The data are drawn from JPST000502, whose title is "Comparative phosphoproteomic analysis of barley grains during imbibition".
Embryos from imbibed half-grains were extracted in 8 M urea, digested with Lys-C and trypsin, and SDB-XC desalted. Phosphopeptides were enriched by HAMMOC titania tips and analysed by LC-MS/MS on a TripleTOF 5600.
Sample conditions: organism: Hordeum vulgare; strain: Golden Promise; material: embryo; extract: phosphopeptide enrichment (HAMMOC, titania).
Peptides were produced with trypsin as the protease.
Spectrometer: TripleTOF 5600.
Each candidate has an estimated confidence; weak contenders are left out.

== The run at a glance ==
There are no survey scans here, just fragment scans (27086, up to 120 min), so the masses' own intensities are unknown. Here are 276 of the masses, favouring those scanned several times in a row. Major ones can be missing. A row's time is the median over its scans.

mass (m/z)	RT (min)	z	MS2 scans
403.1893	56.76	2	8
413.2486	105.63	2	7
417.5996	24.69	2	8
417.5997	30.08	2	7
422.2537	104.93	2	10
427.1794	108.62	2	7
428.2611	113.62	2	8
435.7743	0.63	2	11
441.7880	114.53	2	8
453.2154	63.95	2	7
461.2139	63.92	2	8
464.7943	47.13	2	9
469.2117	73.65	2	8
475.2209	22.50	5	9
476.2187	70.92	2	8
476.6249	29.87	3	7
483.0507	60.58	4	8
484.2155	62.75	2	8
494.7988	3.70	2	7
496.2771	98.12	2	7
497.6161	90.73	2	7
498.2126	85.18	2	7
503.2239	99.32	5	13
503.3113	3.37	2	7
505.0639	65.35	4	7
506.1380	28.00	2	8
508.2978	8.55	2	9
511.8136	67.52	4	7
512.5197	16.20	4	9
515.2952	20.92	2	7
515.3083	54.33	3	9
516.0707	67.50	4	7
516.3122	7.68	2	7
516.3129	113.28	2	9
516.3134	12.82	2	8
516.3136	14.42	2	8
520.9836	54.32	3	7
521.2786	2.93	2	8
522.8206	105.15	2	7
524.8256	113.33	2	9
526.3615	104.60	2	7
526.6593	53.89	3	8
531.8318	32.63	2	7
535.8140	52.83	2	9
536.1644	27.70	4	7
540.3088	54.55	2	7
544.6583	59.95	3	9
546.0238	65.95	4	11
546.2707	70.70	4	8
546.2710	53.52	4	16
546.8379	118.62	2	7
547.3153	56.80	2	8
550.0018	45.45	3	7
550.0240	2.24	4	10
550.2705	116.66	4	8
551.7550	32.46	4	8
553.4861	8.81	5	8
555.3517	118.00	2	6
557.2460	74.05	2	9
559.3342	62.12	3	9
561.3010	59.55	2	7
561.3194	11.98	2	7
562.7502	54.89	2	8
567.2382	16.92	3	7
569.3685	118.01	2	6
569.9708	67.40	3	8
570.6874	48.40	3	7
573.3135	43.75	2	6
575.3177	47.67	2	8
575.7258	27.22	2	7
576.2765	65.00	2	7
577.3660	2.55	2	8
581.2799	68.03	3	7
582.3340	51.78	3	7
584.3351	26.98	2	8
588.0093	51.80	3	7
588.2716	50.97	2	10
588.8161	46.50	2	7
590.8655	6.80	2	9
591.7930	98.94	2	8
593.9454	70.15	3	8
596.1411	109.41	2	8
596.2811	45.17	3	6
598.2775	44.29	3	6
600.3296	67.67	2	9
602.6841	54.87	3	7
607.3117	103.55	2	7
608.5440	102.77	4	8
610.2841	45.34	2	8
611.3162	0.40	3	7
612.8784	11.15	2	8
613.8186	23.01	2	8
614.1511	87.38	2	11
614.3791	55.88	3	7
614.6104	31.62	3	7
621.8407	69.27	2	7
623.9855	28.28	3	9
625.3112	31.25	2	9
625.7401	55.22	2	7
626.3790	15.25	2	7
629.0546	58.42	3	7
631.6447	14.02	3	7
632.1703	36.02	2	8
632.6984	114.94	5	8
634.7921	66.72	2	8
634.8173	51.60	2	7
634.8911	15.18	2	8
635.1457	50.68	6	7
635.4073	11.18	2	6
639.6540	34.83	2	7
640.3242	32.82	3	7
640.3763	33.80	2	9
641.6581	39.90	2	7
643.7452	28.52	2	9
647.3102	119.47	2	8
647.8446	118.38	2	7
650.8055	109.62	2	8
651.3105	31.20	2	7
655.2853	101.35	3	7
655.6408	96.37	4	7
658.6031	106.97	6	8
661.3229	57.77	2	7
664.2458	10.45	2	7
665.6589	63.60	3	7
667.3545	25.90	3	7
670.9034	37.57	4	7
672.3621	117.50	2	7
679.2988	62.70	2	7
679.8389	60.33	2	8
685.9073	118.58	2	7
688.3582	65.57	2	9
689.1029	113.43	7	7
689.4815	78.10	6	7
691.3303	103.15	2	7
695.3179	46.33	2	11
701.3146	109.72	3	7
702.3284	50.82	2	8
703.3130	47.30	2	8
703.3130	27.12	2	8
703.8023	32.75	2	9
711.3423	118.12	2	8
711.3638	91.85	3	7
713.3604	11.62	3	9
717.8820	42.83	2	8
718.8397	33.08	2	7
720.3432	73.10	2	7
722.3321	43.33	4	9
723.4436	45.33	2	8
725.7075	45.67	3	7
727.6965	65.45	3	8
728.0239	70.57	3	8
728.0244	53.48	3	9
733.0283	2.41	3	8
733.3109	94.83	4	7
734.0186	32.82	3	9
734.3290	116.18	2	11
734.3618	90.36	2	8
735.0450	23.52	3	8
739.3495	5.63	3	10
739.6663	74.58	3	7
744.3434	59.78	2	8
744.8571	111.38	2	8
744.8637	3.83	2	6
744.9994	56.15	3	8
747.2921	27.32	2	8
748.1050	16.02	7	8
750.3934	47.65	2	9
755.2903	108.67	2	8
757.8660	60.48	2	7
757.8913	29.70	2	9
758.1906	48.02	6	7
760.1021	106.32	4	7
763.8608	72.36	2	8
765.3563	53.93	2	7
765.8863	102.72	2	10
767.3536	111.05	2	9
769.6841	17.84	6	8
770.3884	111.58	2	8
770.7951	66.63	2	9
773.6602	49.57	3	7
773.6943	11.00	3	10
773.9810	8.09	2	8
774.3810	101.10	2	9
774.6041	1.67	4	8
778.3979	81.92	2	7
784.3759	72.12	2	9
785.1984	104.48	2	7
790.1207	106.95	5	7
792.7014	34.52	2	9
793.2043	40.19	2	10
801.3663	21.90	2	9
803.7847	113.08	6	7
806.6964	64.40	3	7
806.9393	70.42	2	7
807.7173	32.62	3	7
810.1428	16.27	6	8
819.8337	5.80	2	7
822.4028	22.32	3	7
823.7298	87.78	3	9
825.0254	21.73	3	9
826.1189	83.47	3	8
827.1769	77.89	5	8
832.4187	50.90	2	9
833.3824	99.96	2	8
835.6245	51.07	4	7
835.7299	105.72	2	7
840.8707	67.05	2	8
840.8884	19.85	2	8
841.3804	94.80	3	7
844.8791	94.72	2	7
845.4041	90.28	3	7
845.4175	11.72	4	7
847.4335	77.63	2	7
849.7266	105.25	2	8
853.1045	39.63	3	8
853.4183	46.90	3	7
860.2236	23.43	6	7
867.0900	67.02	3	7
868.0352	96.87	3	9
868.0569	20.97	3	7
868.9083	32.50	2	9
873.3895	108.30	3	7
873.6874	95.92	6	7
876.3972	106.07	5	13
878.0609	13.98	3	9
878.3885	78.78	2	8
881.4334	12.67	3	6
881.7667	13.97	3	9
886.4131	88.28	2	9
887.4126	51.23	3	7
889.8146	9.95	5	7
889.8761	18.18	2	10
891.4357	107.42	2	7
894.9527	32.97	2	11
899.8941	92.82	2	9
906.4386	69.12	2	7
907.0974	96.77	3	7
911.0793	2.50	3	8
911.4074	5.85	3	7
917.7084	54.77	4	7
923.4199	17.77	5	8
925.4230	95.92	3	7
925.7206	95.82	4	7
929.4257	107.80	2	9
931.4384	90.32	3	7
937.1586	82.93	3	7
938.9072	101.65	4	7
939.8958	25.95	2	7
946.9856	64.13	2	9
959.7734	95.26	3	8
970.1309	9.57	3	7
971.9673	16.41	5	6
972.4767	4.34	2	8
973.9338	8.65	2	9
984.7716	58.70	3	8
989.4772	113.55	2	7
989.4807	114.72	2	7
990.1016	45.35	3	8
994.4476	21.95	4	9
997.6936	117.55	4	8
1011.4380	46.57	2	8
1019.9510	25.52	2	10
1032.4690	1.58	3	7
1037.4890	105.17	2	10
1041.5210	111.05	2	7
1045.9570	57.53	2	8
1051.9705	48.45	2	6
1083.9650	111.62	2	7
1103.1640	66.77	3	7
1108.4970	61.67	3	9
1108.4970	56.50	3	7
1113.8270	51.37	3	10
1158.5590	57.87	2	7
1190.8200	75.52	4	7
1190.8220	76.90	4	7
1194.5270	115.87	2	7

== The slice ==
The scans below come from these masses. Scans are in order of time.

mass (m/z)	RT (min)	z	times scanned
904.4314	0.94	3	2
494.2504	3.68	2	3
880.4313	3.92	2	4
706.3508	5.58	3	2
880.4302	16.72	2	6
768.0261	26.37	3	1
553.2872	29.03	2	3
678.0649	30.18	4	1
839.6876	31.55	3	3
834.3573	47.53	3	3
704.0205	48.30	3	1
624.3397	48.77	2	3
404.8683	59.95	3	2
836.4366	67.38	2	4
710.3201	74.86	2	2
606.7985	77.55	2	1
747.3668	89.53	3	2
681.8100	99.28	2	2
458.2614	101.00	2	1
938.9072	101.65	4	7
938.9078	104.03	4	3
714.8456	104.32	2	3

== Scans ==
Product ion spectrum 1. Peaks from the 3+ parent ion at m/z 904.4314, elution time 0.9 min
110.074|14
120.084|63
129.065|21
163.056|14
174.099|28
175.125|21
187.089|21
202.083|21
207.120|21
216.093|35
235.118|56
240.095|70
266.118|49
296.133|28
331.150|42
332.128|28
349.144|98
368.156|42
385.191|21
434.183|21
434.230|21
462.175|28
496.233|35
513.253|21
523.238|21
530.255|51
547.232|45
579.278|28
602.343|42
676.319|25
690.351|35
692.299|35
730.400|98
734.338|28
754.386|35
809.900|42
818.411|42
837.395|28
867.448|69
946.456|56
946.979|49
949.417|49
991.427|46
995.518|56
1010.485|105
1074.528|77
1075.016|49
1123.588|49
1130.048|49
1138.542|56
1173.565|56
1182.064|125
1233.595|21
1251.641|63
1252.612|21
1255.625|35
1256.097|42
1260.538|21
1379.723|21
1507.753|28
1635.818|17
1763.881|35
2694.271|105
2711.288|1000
Best match: NSFSQQQQQQQQQQQHQQWLR 0.99
Peak annotations: 110.074 H immonium | 120.084 F immonium | 202.083 b2 | 332.128 b3-NH3 | 434.230 y6 2+ | 602.343 y4 | 690.351 y10 2+ | 692.299 b6 | 730.400 y5 | 754.386 y11 2+ | 809.900 y12-NH3 2+ | 818.411 y12 2+ | 867.448 y6 | 946.456 y14 2+ | 995.518 y7 | 1010.485 y15 2+ | 1074.528 y16 2+ | 1123.588 y8 | 1130.048 y17-NH3 2+ | 1138.542 y17 2+ | 1173.565 y18-NH3 2+ | 1182.064 y18 2+ | 1251.641 y9 | 1255.625 y19 2+ | 1507.753 y11 | 1635.818 y12 | 1763.881 y13 | 2711.288 precursor

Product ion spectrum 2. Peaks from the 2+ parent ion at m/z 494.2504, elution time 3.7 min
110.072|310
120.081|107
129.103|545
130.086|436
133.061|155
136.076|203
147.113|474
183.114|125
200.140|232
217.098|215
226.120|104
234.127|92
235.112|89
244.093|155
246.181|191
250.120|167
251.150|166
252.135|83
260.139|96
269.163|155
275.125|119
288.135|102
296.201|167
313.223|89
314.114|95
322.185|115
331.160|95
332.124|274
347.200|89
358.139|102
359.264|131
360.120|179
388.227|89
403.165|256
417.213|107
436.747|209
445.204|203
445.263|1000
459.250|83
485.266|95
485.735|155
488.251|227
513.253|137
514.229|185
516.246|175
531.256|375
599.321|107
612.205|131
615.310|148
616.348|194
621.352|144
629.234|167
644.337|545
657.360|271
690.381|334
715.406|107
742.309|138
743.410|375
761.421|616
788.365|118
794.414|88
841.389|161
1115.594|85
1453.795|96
Best match: KAS(+79.97)FDLVK 0.99
Peak annotations: 120.081 F immonium | 129.103 y1-H2O | 130.086 y1-NH3 | 147.113 y1 | 183.114 b2-NH3 | 200.140 b2 | 246.181 y2 | 269.163 b3-H3PO4 | 359.264 y3 | 445.263 precursor-H3PO4 2+ | 485.735 precursor-NH3 2+ | 531.256 b5-H3PO4 | 612.205 b5-NH3 | 621.352 y5 | 629.234 b5 | 644.337 b6-H3PO4 | 690.381 y6-H3PO4 | 742.309 b6 | 743.410 b7-H3PO4 | 761.421 y7-H3PO4 | 788.365 y6 | 841.389 b7
Apparently also in the isolation window: DQNYPGAIAIHHPNVAEK (4+, m/z 494.25): 244.093 b2 | 358.139 b3 | 657.360 y6 | 794.414 y7 | 1115.594 y10 | 1453.795 y14

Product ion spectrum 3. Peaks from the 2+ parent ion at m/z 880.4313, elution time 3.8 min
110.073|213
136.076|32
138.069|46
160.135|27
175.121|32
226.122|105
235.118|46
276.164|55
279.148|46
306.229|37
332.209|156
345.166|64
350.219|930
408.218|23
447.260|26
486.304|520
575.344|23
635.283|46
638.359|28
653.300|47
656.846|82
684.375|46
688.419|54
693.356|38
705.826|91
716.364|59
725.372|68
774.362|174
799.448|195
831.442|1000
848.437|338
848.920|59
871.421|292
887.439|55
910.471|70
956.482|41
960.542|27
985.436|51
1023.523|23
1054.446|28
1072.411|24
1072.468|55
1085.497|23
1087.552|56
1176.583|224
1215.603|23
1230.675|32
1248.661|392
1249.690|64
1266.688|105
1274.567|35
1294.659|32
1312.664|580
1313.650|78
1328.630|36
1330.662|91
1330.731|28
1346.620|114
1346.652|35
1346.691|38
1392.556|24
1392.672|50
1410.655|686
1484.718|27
Best match: VLHPQLSGQM(+15.99)S(+79.97)PLTR 0.99
Peak annotations: 110.073 H immonium | 175.121 y1 | 226.122 int(PQ) | 235.118 int(HP) | 276.164 y2 | 332.209 b3-H2O | 350.219 b3 | 408.218 b8-NH3 2+ | 486.304 y4 | 575.344 b5 | 635.283 y5-H2O | 653.300 y5 | 656.846 y12-H3PO4 2+ | 688.419 b6 | 705.826 y12 2+ | 725.372 y13-H3PO4 2+ | 774.362 y13 2+ | 831.442 precursor-H3PO4 2+ | 848.437 precursor-CH4SO 2+ | 871.421 precursor-H2O 2+ | 887.439 y8-H3PO4 | 960.542 b9 | 985.436 y8 | 1054.446 y9-H2O | 1072.468 y9 | 1087.552 y10-H3PO4 | 1176.583 b11-H3PO4 | 1215.603 y11-H3PO4 | 1274.567 b11 | 1312.664 y12-H3PO4 | 1346.652 y12-CH4SO | 1392.672 y12-H2O | 1410.655 y12 | 1484.718 b13

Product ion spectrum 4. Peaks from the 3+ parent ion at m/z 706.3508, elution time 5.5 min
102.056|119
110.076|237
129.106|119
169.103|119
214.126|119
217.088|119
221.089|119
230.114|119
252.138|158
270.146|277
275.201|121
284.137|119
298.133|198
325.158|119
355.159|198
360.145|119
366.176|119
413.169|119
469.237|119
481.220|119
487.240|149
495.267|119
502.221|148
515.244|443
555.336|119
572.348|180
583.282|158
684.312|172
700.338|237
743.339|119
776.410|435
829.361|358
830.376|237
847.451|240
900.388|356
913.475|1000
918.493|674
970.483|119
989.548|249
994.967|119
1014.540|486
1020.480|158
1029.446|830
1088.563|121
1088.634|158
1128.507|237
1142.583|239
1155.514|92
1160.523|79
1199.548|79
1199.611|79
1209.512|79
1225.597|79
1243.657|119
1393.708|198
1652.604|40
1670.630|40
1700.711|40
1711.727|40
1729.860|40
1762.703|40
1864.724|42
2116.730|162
Best match: KDAAEGQEAEVAAAATEEAKK 0.99
Peak annotations: 102.056 E immonium | 495.267 y10 2+ | 515.244 b5 | 700.338 b7 | 776.410 y7 | 829.361 b8 | 847.451 y8 | 900.388 b9 | 918.493 y9 | 994.967 y20 2+ | 1029.446 b10 | 1128.507 b11 | 1199.548 b12 | 1199.611 y12-H2O

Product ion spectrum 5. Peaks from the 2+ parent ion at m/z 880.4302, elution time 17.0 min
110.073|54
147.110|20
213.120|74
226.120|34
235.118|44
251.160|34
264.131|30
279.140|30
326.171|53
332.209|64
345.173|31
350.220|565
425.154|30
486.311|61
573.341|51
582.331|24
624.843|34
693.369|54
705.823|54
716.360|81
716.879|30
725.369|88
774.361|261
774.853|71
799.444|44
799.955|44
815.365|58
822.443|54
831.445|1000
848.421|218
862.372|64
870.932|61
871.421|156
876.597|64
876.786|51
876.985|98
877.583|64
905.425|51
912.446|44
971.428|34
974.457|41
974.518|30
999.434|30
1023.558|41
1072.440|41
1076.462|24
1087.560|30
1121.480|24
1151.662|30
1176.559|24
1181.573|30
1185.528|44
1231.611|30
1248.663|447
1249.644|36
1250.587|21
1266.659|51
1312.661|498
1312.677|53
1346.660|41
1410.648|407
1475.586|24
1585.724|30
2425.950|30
The same precursor as scan 3, but 13 min later. A modification may sit on another residue here, which would move the fragments between the two sites. Recurring here: scan 3's b3, y4, y12, y12 2+ and y13 2+.
Best match: VLHPQLS(+79.97)GQM(+15.99)SPLTR 0.95
Peak annotations: 110.073 H immonium | 226.120 int(PQ) | 235.118 int(HP) | 332.209 b3-H2O | 350.220 b3 | 486.311 y4 | 573.341 y5 | 705.823 y12 2+ | 725.369 y13-H3PO4 2+ | 774.361 y13 2+ | 831.445 precursor-H3PO4 2+ | 848.421 y7 | 871.421 precursor-H2O 2+ | 912.446 b8 | 974.457 y9-H3PO4 | 1072.440 y9 | 1087.560 y10-H3PO4 | 1185.528 y10 | 1312.661 y12-H3PO4 | 1410.648 y12 | 1585.724 b14

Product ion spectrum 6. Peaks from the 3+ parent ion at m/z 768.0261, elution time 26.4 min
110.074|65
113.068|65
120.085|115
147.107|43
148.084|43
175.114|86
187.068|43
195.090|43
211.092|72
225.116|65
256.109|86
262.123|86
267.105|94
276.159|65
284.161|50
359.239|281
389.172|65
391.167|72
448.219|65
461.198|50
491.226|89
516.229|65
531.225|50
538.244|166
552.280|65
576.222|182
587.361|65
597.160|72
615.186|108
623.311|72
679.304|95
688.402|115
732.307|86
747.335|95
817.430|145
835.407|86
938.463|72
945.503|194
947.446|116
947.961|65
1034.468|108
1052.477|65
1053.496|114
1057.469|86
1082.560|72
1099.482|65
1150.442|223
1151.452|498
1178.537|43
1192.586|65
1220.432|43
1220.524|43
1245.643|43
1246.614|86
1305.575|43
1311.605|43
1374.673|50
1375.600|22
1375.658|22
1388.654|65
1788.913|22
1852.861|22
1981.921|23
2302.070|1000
Best match: FNFSHGTHEYHQETLDALR 0.99
Peak annotations: 262.123 b2 | 359.239 y3 | 531.225 int(THEY) | 587.361 y5 | 623.311 y10 2+ | 688.402 y6 | 817.430 y7 | 835.407 y14 2+ | 945.503 y8 | 947.446 y16 2+ | 1057.469 b9 | 1082.560 y9 | 1220.524 b10 | 1245.643 y10 | 1374.673 y11 | 2302.070 precursor

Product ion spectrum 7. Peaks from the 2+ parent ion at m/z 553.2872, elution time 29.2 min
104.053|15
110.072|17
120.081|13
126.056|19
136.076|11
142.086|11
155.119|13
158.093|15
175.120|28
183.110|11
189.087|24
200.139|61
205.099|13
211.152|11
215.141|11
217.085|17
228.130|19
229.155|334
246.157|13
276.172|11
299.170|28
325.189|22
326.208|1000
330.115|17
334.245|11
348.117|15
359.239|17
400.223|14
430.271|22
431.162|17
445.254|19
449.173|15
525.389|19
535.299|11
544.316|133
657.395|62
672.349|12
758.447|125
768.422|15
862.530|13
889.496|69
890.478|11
Best match: DTMTINALAR 0.99
Peak annotations: 104.053 M immonium | 158.093 y1-NH3 | 175.120 y1 | 189.087 a2 | 217.085 b2 | 246.157 y2 | 299.170 int(INA) | 330.115 b3-H2O | 348.117 b3 | 359.239 y3 | 430.271 y4 | 431.162 b4-H2O | 445.254 y8 2+ | 449.173 b4 | 544.316 y5 | 657.395 y6 | 758.447 y7 | 889.496 y8

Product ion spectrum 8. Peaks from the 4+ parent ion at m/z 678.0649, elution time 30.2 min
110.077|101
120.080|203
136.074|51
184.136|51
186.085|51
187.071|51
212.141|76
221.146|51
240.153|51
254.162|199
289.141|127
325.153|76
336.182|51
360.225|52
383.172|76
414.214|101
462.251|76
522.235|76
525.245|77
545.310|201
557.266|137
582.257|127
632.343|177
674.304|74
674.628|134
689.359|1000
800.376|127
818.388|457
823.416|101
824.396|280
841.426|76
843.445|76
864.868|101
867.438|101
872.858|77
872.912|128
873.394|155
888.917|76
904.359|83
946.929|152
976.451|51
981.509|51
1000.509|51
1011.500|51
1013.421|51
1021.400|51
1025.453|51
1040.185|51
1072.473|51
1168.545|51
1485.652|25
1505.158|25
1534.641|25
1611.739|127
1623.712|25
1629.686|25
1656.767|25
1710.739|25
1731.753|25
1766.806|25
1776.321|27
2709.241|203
Best match: RPRS(+79.97)PDDDRGLDLGNFEGSANAAAK 0.90
Peak annotations: 120.080 F immonium | 187.071 int(EG) | 254.162 b2 | 336.182 y8-H2O 2+ | 360.225 y4 | 525.245 b13 3+ | 545.310 y6 | 582.257 b15 3+ | 632.343 y7 | 674.304 b5 | 689.359 y8 | 800.376 y9-H2O | 818.388 y9 | 904.359 b7 | 2709.241 precursor

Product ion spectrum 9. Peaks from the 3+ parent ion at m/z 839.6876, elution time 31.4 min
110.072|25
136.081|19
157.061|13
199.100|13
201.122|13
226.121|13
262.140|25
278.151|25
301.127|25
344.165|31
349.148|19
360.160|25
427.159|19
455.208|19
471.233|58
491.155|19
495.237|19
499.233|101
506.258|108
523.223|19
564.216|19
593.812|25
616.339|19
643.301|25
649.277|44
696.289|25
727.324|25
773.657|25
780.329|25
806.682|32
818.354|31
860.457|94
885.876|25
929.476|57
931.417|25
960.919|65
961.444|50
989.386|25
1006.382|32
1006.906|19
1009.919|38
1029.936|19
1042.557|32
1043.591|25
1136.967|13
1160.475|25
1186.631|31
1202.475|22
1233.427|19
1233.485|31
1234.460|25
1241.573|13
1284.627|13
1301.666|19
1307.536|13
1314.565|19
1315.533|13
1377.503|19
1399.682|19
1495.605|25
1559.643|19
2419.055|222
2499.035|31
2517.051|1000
Best match: TPYHPMM(+15.99)DEDGSLS(+79.97)PTRPFDK 0.90 or TPYHPM(+15.99)MDEDGSLS(+79.97)PTRPFDK 0.05
Peak annotations (first sequence): 110.072 H immonium | 262.140 y2 | 344.165 b3-H2O | 471.233 a4 | 495.237 int(PYHP) | 499.233 b4 | 506.258 y4 | 593.812 y11-H3PO4 2+ | 727.324 b6 | 773.657 y19 3+ | 818.354 precursor-CH4SO 3+ | 860.457 y7 | 929.476 y8-H3PO4 | 960.919 y17-H3PO4 2+ | 989.386 b8 | 1006.382 b17 2+ | 1009.919 y17 2+ | 1042.557 y9-H3PO4 | 1136.967 b20-H3PO4 2+ | 1186.631 y11-H3PO4 | 1301.666 y12-H3PO4 | 1377.503 b12 | 1559.643 b14-H3PO4 | 2517.051 precursor

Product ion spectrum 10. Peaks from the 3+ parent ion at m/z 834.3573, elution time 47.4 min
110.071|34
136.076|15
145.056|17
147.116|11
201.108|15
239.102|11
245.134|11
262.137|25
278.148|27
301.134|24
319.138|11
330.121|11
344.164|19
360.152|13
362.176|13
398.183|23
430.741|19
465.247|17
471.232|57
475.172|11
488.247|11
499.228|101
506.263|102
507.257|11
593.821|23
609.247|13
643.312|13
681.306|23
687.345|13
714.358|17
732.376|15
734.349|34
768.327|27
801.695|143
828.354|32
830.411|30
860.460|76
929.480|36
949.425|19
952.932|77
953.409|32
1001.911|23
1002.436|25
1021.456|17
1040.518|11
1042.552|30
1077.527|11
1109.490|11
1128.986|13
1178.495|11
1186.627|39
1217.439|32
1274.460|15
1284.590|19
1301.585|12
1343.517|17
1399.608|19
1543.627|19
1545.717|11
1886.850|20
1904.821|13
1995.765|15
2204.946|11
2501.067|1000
Compared with scan 9, the neutral mass is about 15.99 Da lighter. Recurring here: that scan's b4, y2, y4 and y7. Moved by the same mass, divided by the ion's charge: scan 9's y17 2+ to 1001.911.
Best match: TPYHPMMDEDGSLS(+79.97)PTRPFDK 0.98
Peak annotations: 110.071 H immonium | 136.076 Y immonium | 262.137 y2 | 344.164 b3-H2O | 360.152 int(PFD) | 362.176 b3 | 398.183 int(PYH) | 430.741 y7 2+ | 465.247 y8-H3PO4 2+ | 471.232 a4 | 488.247 y4-H2O | 499.228 b4 | 506.263 y4 | 593.821 y11-H3PO4 2+ | 801.695 precursor-H3PO4 3+ | 828.354 precursor-H2O 3+ | 860.460 y7 | 929.480 y8-H3PO4 | 949.425 b17-H3PO4 2+ | 952.932 y17-H3PO4 2+ | 953.409 y16 2+ | 1001.911 y17 2+ | 1021.456 y18-H3PO4 2+ | 1042.552 y9-H3PO4 | 1128.986 b20-H3PO4 2+ | 1186.627 y11-H3PO4 | 1217.439 b10 | 1274.460 b11 | 1284.590 y11 | 1343.517 b12-H2O | 1399.608 y12 | 1543.627 b14-H3PO4 | 1545.717 y14-H3PO4 | 1904.821 y17-H3PO4 | 1995.765 b17 | 2204.946 y19-H3PO4

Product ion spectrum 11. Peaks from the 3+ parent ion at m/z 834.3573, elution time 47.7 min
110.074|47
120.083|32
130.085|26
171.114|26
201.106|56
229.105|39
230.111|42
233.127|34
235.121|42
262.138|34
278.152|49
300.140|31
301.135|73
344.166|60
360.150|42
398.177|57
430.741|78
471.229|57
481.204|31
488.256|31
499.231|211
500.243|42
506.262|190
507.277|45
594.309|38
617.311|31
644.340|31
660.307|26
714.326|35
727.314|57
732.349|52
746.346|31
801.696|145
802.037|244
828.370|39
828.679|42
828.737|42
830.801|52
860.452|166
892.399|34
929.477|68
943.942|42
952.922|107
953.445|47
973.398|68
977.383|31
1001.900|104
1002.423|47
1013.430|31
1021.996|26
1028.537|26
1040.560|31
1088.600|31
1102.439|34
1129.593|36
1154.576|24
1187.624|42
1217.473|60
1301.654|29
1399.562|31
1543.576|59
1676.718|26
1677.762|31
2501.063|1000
The same precursor as scan 10 and at about the same time. Shared peaks include scan 10's b4, y2, y4, y7, y7 2+ and y17 2+.
Best match: TPYHPMMDEDGSLS(+79.97)PTRPFDK 0.95
Peak annotations: 110.074 H immonium | 120.083 F immonium | 130.085 y1-NH3 | 171.114 a2 | 262.138 y2 | 344.166 b3-H2O | 430.741 y7 2+ | 488.256 y4-H2O | 499.231 b4 | 506.262 y4 | 644.340 y5-H2O | 727.314 b6 | 801.696 precursor-H3PO4 3+ | 802.037 precursor-H3PO4 3+ M+1 | 828.679 precursor-NH3 3+ | 860.452 y7 | 929.477 y8-H3PO4 | 952.922 y17-H3PO4 2+ | 973.398 b8 | 1001.900 y17 2+ | 1102.439 b9 | 1129.593 y10-H3PO4 | 1217.473 b10 | 1301.654 y12-H3PO4 | 2501.063 precursor

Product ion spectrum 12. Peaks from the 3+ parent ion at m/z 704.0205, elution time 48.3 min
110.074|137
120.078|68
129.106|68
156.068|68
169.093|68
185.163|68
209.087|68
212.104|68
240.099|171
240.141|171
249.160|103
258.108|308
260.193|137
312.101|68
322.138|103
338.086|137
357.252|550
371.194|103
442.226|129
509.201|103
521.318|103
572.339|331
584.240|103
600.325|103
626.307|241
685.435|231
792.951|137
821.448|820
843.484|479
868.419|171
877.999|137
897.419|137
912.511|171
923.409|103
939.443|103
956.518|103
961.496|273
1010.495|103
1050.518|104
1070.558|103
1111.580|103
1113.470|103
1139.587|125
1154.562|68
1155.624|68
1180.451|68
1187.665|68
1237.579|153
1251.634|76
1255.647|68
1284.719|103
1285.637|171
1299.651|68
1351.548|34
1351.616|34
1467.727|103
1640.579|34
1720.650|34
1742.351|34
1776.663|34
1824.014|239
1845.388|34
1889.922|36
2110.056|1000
Best match: TSS(+79.97)LGGSRPSSGLSALSQPLK 0.95
Peak annotations: 258.108 b3-H3PO4 | 260.193 y2 | 357.252 y3 | 371.194 b4-H3PO4 | 572.339 y5 | 685.435 y6 | 792.951 y16 2+ | 821.448 y17 2+ | 843.484 y8 | 868.419 b18-H2O 2+ | 877.999 y18 2+ | 912.511 y19-H3PO4 2+ | 923.409 b9 | 961.496 y19 2+ | 1187.665 y12 | 1284.719 y13 | 1824.014 y19-H3PO4 | 2110.056 precursor

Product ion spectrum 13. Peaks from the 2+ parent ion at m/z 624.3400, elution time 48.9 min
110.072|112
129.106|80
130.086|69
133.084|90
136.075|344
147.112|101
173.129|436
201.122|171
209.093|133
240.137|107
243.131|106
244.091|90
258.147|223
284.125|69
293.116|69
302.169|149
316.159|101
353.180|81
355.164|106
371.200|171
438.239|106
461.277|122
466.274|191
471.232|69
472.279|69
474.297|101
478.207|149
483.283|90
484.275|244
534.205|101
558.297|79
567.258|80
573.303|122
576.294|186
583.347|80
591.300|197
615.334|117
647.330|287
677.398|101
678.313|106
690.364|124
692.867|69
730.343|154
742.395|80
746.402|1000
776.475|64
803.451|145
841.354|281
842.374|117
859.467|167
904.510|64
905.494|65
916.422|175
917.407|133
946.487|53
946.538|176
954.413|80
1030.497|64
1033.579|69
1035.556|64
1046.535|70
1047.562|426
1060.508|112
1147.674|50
Best match: SLTSIVADSVQK 0.90
Peak annotations: 130.086 y1-NH3 | 147.112 y1 | 173.129 a2 | 201.122 b2 | 258.147 y2-NH3 | 302.169 b3 | 484.275 b5-H2O | 576.294 y5 | 583.347 b6-H2O | 615.334 precursor-H2O 2+ | 647.330 y6 | 746.402 y7 | 1047.562 y10

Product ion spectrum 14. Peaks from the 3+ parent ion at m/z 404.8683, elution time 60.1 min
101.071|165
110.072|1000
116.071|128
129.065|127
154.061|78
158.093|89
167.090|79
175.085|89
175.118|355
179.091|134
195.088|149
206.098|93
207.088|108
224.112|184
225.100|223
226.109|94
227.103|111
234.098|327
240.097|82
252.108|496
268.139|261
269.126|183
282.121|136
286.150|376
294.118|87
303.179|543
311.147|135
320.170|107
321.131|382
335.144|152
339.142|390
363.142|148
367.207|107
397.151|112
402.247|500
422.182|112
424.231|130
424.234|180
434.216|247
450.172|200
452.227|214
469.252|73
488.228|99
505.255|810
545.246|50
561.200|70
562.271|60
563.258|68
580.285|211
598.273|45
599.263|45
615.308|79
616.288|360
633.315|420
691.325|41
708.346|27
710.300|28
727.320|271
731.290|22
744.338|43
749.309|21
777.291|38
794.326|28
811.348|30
Best match: GGHSLQQCVQR 0.99
Peak annotations: 101.071 Q immonium | 110.072 H immonium | 158.093 y1-NH3 | 175.118 y1 | 195.088 int(GH) | 207.088 int(HS-H2O) | 224.112 a3 | 225.100 int(HS) | 234.098 b3-H2O | 252.108 b3 | 282.121 int(GHS) | 286.150 y2-NH3 | 303.179 y2 | 311.147 a4 | 321.131 b4-H2O | 339.142 b4 | 402.247 y3 | 424.231 a5 | 434.216 b5-H2O | 452.227 b5 | 488.228 y4-NH3 | 505.255 y4 | 562.271 b6-H2O | 563.258 b6-NH3 | 580.285 b6 | 616.288 y5-NH3 | 633.315 y5 | 691.325 b7-NH3 | 708.346 b7 | 794.326 b8-NH3 | 811.348 b8

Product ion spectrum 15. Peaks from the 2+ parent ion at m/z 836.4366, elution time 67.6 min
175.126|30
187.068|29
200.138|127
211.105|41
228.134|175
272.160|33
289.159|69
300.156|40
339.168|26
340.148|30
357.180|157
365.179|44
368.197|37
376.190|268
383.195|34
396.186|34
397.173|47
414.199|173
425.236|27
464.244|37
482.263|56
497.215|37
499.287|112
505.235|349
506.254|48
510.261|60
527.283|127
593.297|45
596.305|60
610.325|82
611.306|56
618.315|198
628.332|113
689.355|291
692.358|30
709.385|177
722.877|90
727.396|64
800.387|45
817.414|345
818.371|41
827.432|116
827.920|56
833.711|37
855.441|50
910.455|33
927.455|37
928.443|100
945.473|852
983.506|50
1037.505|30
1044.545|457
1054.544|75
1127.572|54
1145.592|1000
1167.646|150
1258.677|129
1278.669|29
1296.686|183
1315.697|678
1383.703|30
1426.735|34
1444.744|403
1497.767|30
Best match: NLEGLTVQQALESNR 0.99
Peak annotations: 200.138 a2 | 211.105 b2-NH3 | 228.134 b2 | 272.160 int(GLT) | 289.159 y2 | 300.156 int(LEG) | 339.168 b3-H2O | 340.148 b3-NH3 | 357.180 b3 | 376.190 y3 | 396.186 b4-H2O | 397.173 b4-NH3 | 414.199 b4 | 464.244 y8-H2O 2+ | 499.287 a5 | 505.235 y4 | 510.261 b5-NH3 | 527.283 b5 | 610.325 b6-H2O | 611.306 b6-NH3 | 618.315 y5 | 628.332 b6 | 689.355 y6 | 709.385 b7-H2O | 722.877 y13 2+ | 727.396 b7 | 800.387 y7-NH3 | 817.414 y7 | 827.432 precursor-H2O 2+ | 827.920 precursor-NH3 2+ | 855.441 b8 | 927.455 y8-H2O | 928.443 y8-NH3 | 945.473 y8 | 983.506 b9 | 1044.545 y9 | 1054.544 b10 | 1127.572 y10-H2O | 1145.592 y10 | 1167.646 b11 | 1258.677 y11 | 1278.669 b12-H2O | 1296.686 b12 | 1315.697 y12 | 1383.703 b13 | 1426.735 y13-H2O | 1444.744 y13 | 1497.767 b14

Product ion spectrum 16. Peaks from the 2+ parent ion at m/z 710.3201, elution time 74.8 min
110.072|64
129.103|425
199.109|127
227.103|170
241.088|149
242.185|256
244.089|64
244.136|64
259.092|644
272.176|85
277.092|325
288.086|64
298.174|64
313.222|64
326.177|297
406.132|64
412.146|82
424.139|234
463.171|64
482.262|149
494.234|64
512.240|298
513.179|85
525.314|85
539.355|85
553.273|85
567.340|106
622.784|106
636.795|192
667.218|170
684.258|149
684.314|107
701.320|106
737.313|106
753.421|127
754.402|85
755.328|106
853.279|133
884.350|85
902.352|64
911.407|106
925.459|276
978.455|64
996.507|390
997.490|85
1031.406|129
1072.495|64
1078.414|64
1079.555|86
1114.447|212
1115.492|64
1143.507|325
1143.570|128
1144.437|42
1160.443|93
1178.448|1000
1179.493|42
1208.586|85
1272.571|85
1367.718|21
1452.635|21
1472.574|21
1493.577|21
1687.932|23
Best match: LKPEVADGDAM(+15.99)EE 0.99
Peak annotations: 227.103 int(PE) | 242.185 b2 | 259.092 y2-H2O | 406.132 y3-H2O | 424.139 y3 | 539.355 a5 | 567.340 b5 | 636.795 b12 2+ | 667.218 y6 | 701.320 precursor-H2O 2+ | 753.421 b7 | 853.279 y8 | 925.459 b9 | 996.507 b10 | 1114.447 y11-CH4SO | 1160.443 y11-H2O | 1178.448 y11 | 1272.571 b12

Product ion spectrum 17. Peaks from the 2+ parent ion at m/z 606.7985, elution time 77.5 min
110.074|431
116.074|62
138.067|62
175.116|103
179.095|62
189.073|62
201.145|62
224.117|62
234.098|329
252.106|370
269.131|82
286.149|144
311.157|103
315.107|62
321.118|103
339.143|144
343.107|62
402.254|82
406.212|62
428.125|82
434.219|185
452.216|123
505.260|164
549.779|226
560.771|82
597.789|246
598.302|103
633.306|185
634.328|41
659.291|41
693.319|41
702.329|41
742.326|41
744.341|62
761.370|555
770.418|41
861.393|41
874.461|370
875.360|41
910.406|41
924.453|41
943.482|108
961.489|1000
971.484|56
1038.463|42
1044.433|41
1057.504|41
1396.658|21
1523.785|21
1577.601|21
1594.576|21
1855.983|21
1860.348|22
Same neutral mass as scan 14, in a different charge state, but 17 min later. Shared peaks include scan 14's b3, b4, y1, y3, y4 and y5.
Best match: GGHSLQQCVQR 0.99
Peak annotations: 110.074 H immonium | 175.116 y1 | 224.117 a3 | 234.098 b3-H2O | 252.106 b3 | 286.149 y2-NH3 | 339.143 b4 | 402.254 y3 | 434.219 b5-H2O | 505.260 y4 | 549.779 y9 2+ | 597.789 precursor-H2O 2+ | 633.306 y5 | 744.341 y6-NH3 | 761.370 y6 | 874.461 y7 | 910.406 b9 | 943.482 y8-H2O | 961.489 y8 | 1038.463 b10

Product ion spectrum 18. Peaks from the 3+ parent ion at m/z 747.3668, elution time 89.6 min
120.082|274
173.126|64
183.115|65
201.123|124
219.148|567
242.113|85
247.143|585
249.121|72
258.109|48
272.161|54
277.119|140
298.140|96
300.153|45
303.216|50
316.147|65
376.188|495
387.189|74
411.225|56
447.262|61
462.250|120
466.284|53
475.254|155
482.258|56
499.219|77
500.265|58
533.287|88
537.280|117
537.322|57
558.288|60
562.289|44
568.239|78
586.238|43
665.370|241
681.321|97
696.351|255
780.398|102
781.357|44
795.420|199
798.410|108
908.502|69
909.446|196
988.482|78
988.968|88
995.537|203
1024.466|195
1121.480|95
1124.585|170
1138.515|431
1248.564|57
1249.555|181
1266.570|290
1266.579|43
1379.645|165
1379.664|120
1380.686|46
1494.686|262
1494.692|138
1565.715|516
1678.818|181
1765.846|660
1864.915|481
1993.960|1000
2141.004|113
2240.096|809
Best match: VFEVSLADLQNDEDQAYRK 0.99
Peak annotations: 120.082 F immonium | 183.115 int(SL-H2O) | 201.123 int(SL) | 219.148 a2 | 247.143 b2 | 272.161 int(SLA) | 277.119 int(FE) | 303.216 y2 | 376.188 b3 | 387.189 int(SLAD) | 447.262 a4 | 466.284 y3 | 475.254 b4 | 537.322 y4 | 562.289 b5 | 665.370 y5 | 681.321 y11-H2O 2+ | 780.398 y6 | 909.446 y7 | 988.482 y17-H2O 2+ | 988.968 y17-NH3 2+ | 1024.466 y8 | 1121.480 y9-NH3 | 1138.515 y9 | 1248.564 y10-H2O | 1249.555 y10-NH3 | 1266.570 y10 | 1379.664 y11 | 1494.686 y12 | 1565.715 y13 | 1678.818 y14 | 1765.846 y15 | 1864.915 y16 | 1993.960 y17 | 2141.004 y18 | 2240.096 precursor

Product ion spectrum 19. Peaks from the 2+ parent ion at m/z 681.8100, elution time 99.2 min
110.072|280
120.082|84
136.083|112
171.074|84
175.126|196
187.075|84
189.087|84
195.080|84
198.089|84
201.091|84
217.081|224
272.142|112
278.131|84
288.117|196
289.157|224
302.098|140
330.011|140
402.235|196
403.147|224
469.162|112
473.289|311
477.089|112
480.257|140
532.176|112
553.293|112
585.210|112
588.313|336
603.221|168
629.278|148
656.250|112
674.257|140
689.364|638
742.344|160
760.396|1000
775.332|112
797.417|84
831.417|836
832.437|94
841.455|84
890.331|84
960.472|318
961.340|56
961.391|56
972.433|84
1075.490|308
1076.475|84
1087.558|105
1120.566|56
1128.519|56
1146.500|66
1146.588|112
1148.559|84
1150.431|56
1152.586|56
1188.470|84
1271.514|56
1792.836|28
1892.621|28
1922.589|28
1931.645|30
Best match: TDADEAATDAINR 0.99
Peak annotations: 189.087 a2 | 217.081 b2 | 288.117 b3 | 289.157 y2 | 302.098 int(DAD) | 403.147 b4 | 473.289 y4 | 585.210 b6-H2O | 588.313 y5 | 603.221 b6 | 656.250 b7-H2O | 674.257 b7 | 689.364 y6 | 760.396 y7 | 831.417 y8 | 890.331 b9 | 960.472 y9 | 961.391 b10 | 1075.490 y10 | 1128.519 y11-H2O

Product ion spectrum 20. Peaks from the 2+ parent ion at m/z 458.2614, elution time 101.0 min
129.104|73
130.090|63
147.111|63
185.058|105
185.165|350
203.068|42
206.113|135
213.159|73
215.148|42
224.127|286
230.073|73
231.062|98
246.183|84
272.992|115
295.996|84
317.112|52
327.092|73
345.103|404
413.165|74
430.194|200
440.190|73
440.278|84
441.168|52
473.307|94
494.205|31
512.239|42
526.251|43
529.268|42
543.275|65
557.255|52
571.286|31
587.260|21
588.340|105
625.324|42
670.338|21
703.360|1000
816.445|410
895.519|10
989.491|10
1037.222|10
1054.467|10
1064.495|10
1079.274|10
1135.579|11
Best match: VIDDNLVK 0.99
Peak annotations: 129.104 y1-H2O | 147.111 y1 | 185.165 a2 | 203.068 int(DD-CO) | 213.159 b2 | 231.062 int(DD) | 246.183 y2 | 345.103 int(DDN) | 473.307 y4 | 557.255 b5 | 670.338 b6 | 703.360 y6 | 816.445 y7

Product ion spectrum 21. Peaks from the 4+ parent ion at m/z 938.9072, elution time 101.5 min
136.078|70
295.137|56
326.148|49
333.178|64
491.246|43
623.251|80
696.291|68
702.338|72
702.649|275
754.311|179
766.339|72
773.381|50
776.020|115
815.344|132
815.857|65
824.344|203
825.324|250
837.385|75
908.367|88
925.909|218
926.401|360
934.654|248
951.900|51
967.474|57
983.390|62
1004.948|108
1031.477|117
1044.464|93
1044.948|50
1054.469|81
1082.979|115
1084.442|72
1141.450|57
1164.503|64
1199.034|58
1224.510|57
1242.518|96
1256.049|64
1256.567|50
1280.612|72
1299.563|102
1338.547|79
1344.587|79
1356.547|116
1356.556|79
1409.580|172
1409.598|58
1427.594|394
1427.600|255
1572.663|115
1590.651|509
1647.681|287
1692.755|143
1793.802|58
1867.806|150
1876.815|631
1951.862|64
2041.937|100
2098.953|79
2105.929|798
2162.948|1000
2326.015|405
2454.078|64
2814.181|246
Best match: DNQQHMATGTGTGGAYGPGTGTGGAYGQQGHAGM(+15.99)AGTGEK 0.99
Peak annotations: 136.078 Y immonium | 333.178 y3 | 491.246 y5 | 623.251 b5 | 702.338 y8-CH4SO | 702.649 y23 3+ | 766.339 y8 | 773.381 y9-CH4SO | 776.020 y25 3+ | 815.344 b17-H2O 2+ | 824.344 b17 2+ | 825.324 b7 | 837.385 y9 | 908.367 b8-H2O | 925.909 y20 2+ | 934.654 precursor-NH3 4+ | 951.900 b20 2+ | 983.390 b9 | 1004.948 y22 2+ | 1031.477 y11 | 1044.464 y23-H2O 2+ | 1044.948 y23-NH3 2+ | 1084.442 b10 | 1141.450 b11 | 1199.034 y26 2+ | 1224.510 b12-H2O | 1242.518 b12 | 1256.049 y28 2+ | 1299.563 b13 | 1338.547 b14-H2O | 1344.587 y14 | 1356.556 b14 | 1409.580 b15-H2O | 1427.600 b15 | 1572.663 b16-H2O | 1590.651 b16 | 1647.681 b17 | 1692.755 y18 | 1793.802 y19 | 1876.815 precursor 2+ | 1951.862 y21 | 2041.937 y23-CH4SO | 2098.953 y24-CH4SO | 2105.929 y23 | 2162.948 y24 | 2326.015 y25 | 2454.078 y27

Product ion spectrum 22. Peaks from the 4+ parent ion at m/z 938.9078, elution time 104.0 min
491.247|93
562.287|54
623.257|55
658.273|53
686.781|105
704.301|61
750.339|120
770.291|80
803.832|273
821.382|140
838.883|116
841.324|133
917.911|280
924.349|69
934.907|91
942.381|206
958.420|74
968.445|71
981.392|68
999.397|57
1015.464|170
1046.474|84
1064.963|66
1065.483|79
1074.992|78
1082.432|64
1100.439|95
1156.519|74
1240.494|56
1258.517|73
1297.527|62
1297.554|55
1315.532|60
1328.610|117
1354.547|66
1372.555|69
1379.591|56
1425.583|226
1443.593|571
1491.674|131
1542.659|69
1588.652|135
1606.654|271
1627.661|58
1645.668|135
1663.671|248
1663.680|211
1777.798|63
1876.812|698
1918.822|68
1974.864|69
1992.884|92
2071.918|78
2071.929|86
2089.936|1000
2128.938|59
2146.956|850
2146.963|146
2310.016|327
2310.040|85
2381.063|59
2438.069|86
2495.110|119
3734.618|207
Best match: DNQQHM(+15.99)ATGTGTGGAYGPGTGTGGAYGQQGHAGMAGTGEK 0.99
Peak annotations: 491.247 y5 | 562.287 y6 | 623.257 b5 | 658.273 b13 2+ | 686.781 b14 2+ | 750.339 y8 | 770.291 b6 | 803.832 b16 2+ | 821.382 y9 | 838.883 y18 2+ | 841.324 b7 | 917.911 y20 2+ | 942.381 b8 | 968.445 y21 2+ | 981.392 b9-H2O | 999.397 b9 | 1015.464 y11 | 1064.963 y24-H2O 2+ | 1065.483 y24-NH3 2+ | 1082.432 b10-H2O | 1100.439 b10 | 1240.494 b12-H2O | 1258.517 b12 | 1297.527 b13-H2O | 1315.532 b13 | 1328.610 y14 | 1354.547 b14-H2O | 1372.555 b14 | 1379.591 b15-CH4SO | 1425.583 b15-H2O | 1443.593 b15 | 1491.674 y15 | 1542.659 b16-CH4SO | 1588.652 b16-H2O | 1606.654 b16 | 1645.668 b17-H2O | 1663.680 b17 | 1777.798 y19 | 1876.812 precursor 2+ | 1918.822 b20 | 1974.864 y22-H2O | 1992.884 y22 | 2071.929 y23-H2O | 2089.936 y23 | 2128.938 y24-H2O | 2146.956 y24 | 2310.016 y25 | 2381.063 y26 | 2438.069 y27 | 2495.110 y28

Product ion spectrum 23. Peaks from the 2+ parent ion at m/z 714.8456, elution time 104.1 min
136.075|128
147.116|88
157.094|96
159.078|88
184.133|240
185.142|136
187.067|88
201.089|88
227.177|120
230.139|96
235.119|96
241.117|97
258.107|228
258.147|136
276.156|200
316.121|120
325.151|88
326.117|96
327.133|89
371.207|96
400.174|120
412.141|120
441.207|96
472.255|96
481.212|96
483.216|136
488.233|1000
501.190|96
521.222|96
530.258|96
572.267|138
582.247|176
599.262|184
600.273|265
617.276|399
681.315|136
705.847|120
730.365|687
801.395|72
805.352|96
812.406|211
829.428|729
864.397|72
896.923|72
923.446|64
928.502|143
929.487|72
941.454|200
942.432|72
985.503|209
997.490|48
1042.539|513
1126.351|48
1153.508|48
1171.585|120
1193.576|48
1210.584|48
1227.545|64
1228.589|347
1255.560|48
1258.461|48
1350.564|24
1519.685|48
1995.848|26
Best match: AEGEGGVVIEPDEK 0.99
Peak annotations: 201.089 b2 | 258.107 b3 | 258.147 y2-H2O | 276.156 y2 | 488.233 y4 | 501.190 b6 | 572.267 a7 | 582.247 b7-H2O | 599.262 y5-H2O | 600.273 b7 | 617.276 y5 | 681.315 b8-H2O | 705.847 precursor-H2O 2+ | 730.365 y6 | 812.406 b9 | 829.428 y7 | 923.446 b10-H2O | 928.502 y8 | 941.454 b10 | 985.503 y9 | 1042.539 y10 | 1171.585 y11 | 1210.584 y12-H2O | 1228.589 y12

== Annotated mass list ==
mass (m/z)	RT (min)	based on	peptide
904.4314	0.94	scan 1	NSFSQQQQQQQQQQQHQQWLR
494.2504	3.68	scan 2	KAS(+79.97)FDLVK
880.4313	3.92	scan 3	VLHPQLSGQM(+15.99)S(+79.97)PLTR
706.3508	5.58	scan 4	KDAAEGQEAEVAAAATEEAKK
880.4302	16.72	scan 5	VLHPQLS(+79.97)GQM(+15.99)SPLTR
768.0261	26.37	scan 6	FNFSHGTHEYHQETLDALR
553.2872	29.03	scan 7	DTMTINALAR
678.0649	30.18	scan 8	RPRS(+79.97)PDDDRGLDLGNFEGSANAAAK
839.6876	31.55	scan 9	TPYHPMM(+15.99)DEDGSLS(+79.97)PTRPFDK (site uncertain)
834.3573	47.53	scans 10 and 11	TPYHPMMDEDGSLS(+79.97)PTRPFDK
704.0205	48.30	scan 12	TSS(+79.97)LGGSRPSSGLSALSQPLK
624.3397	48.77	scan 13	SLTSIVADSVQK
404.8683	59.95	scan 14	GGHSLQQCVQR
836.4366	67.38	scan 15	NLEGLTVQQALESNR
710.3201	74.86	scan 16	LKPEVADGDAM(+15.99)EE
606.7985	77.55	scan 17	GGHSLQQCVQR
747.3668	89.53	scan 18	VFEVSLADLQNDEDQAYRK
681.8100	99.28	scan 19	TDADEAATDAINR
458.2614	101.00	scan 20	VIDDNLVK
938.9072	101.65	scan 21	DNQQHMATGTGTGGAYGPGTGTGGAYGQQGHAGM(+15.99)AGTGEK
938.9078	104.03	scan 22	DNQQHM(+15.99)ATGTGTGGAYGPGTGTGGAYGQQGHAGMAGTGEK
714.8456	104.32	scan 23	AEGEGGVVIEPDEK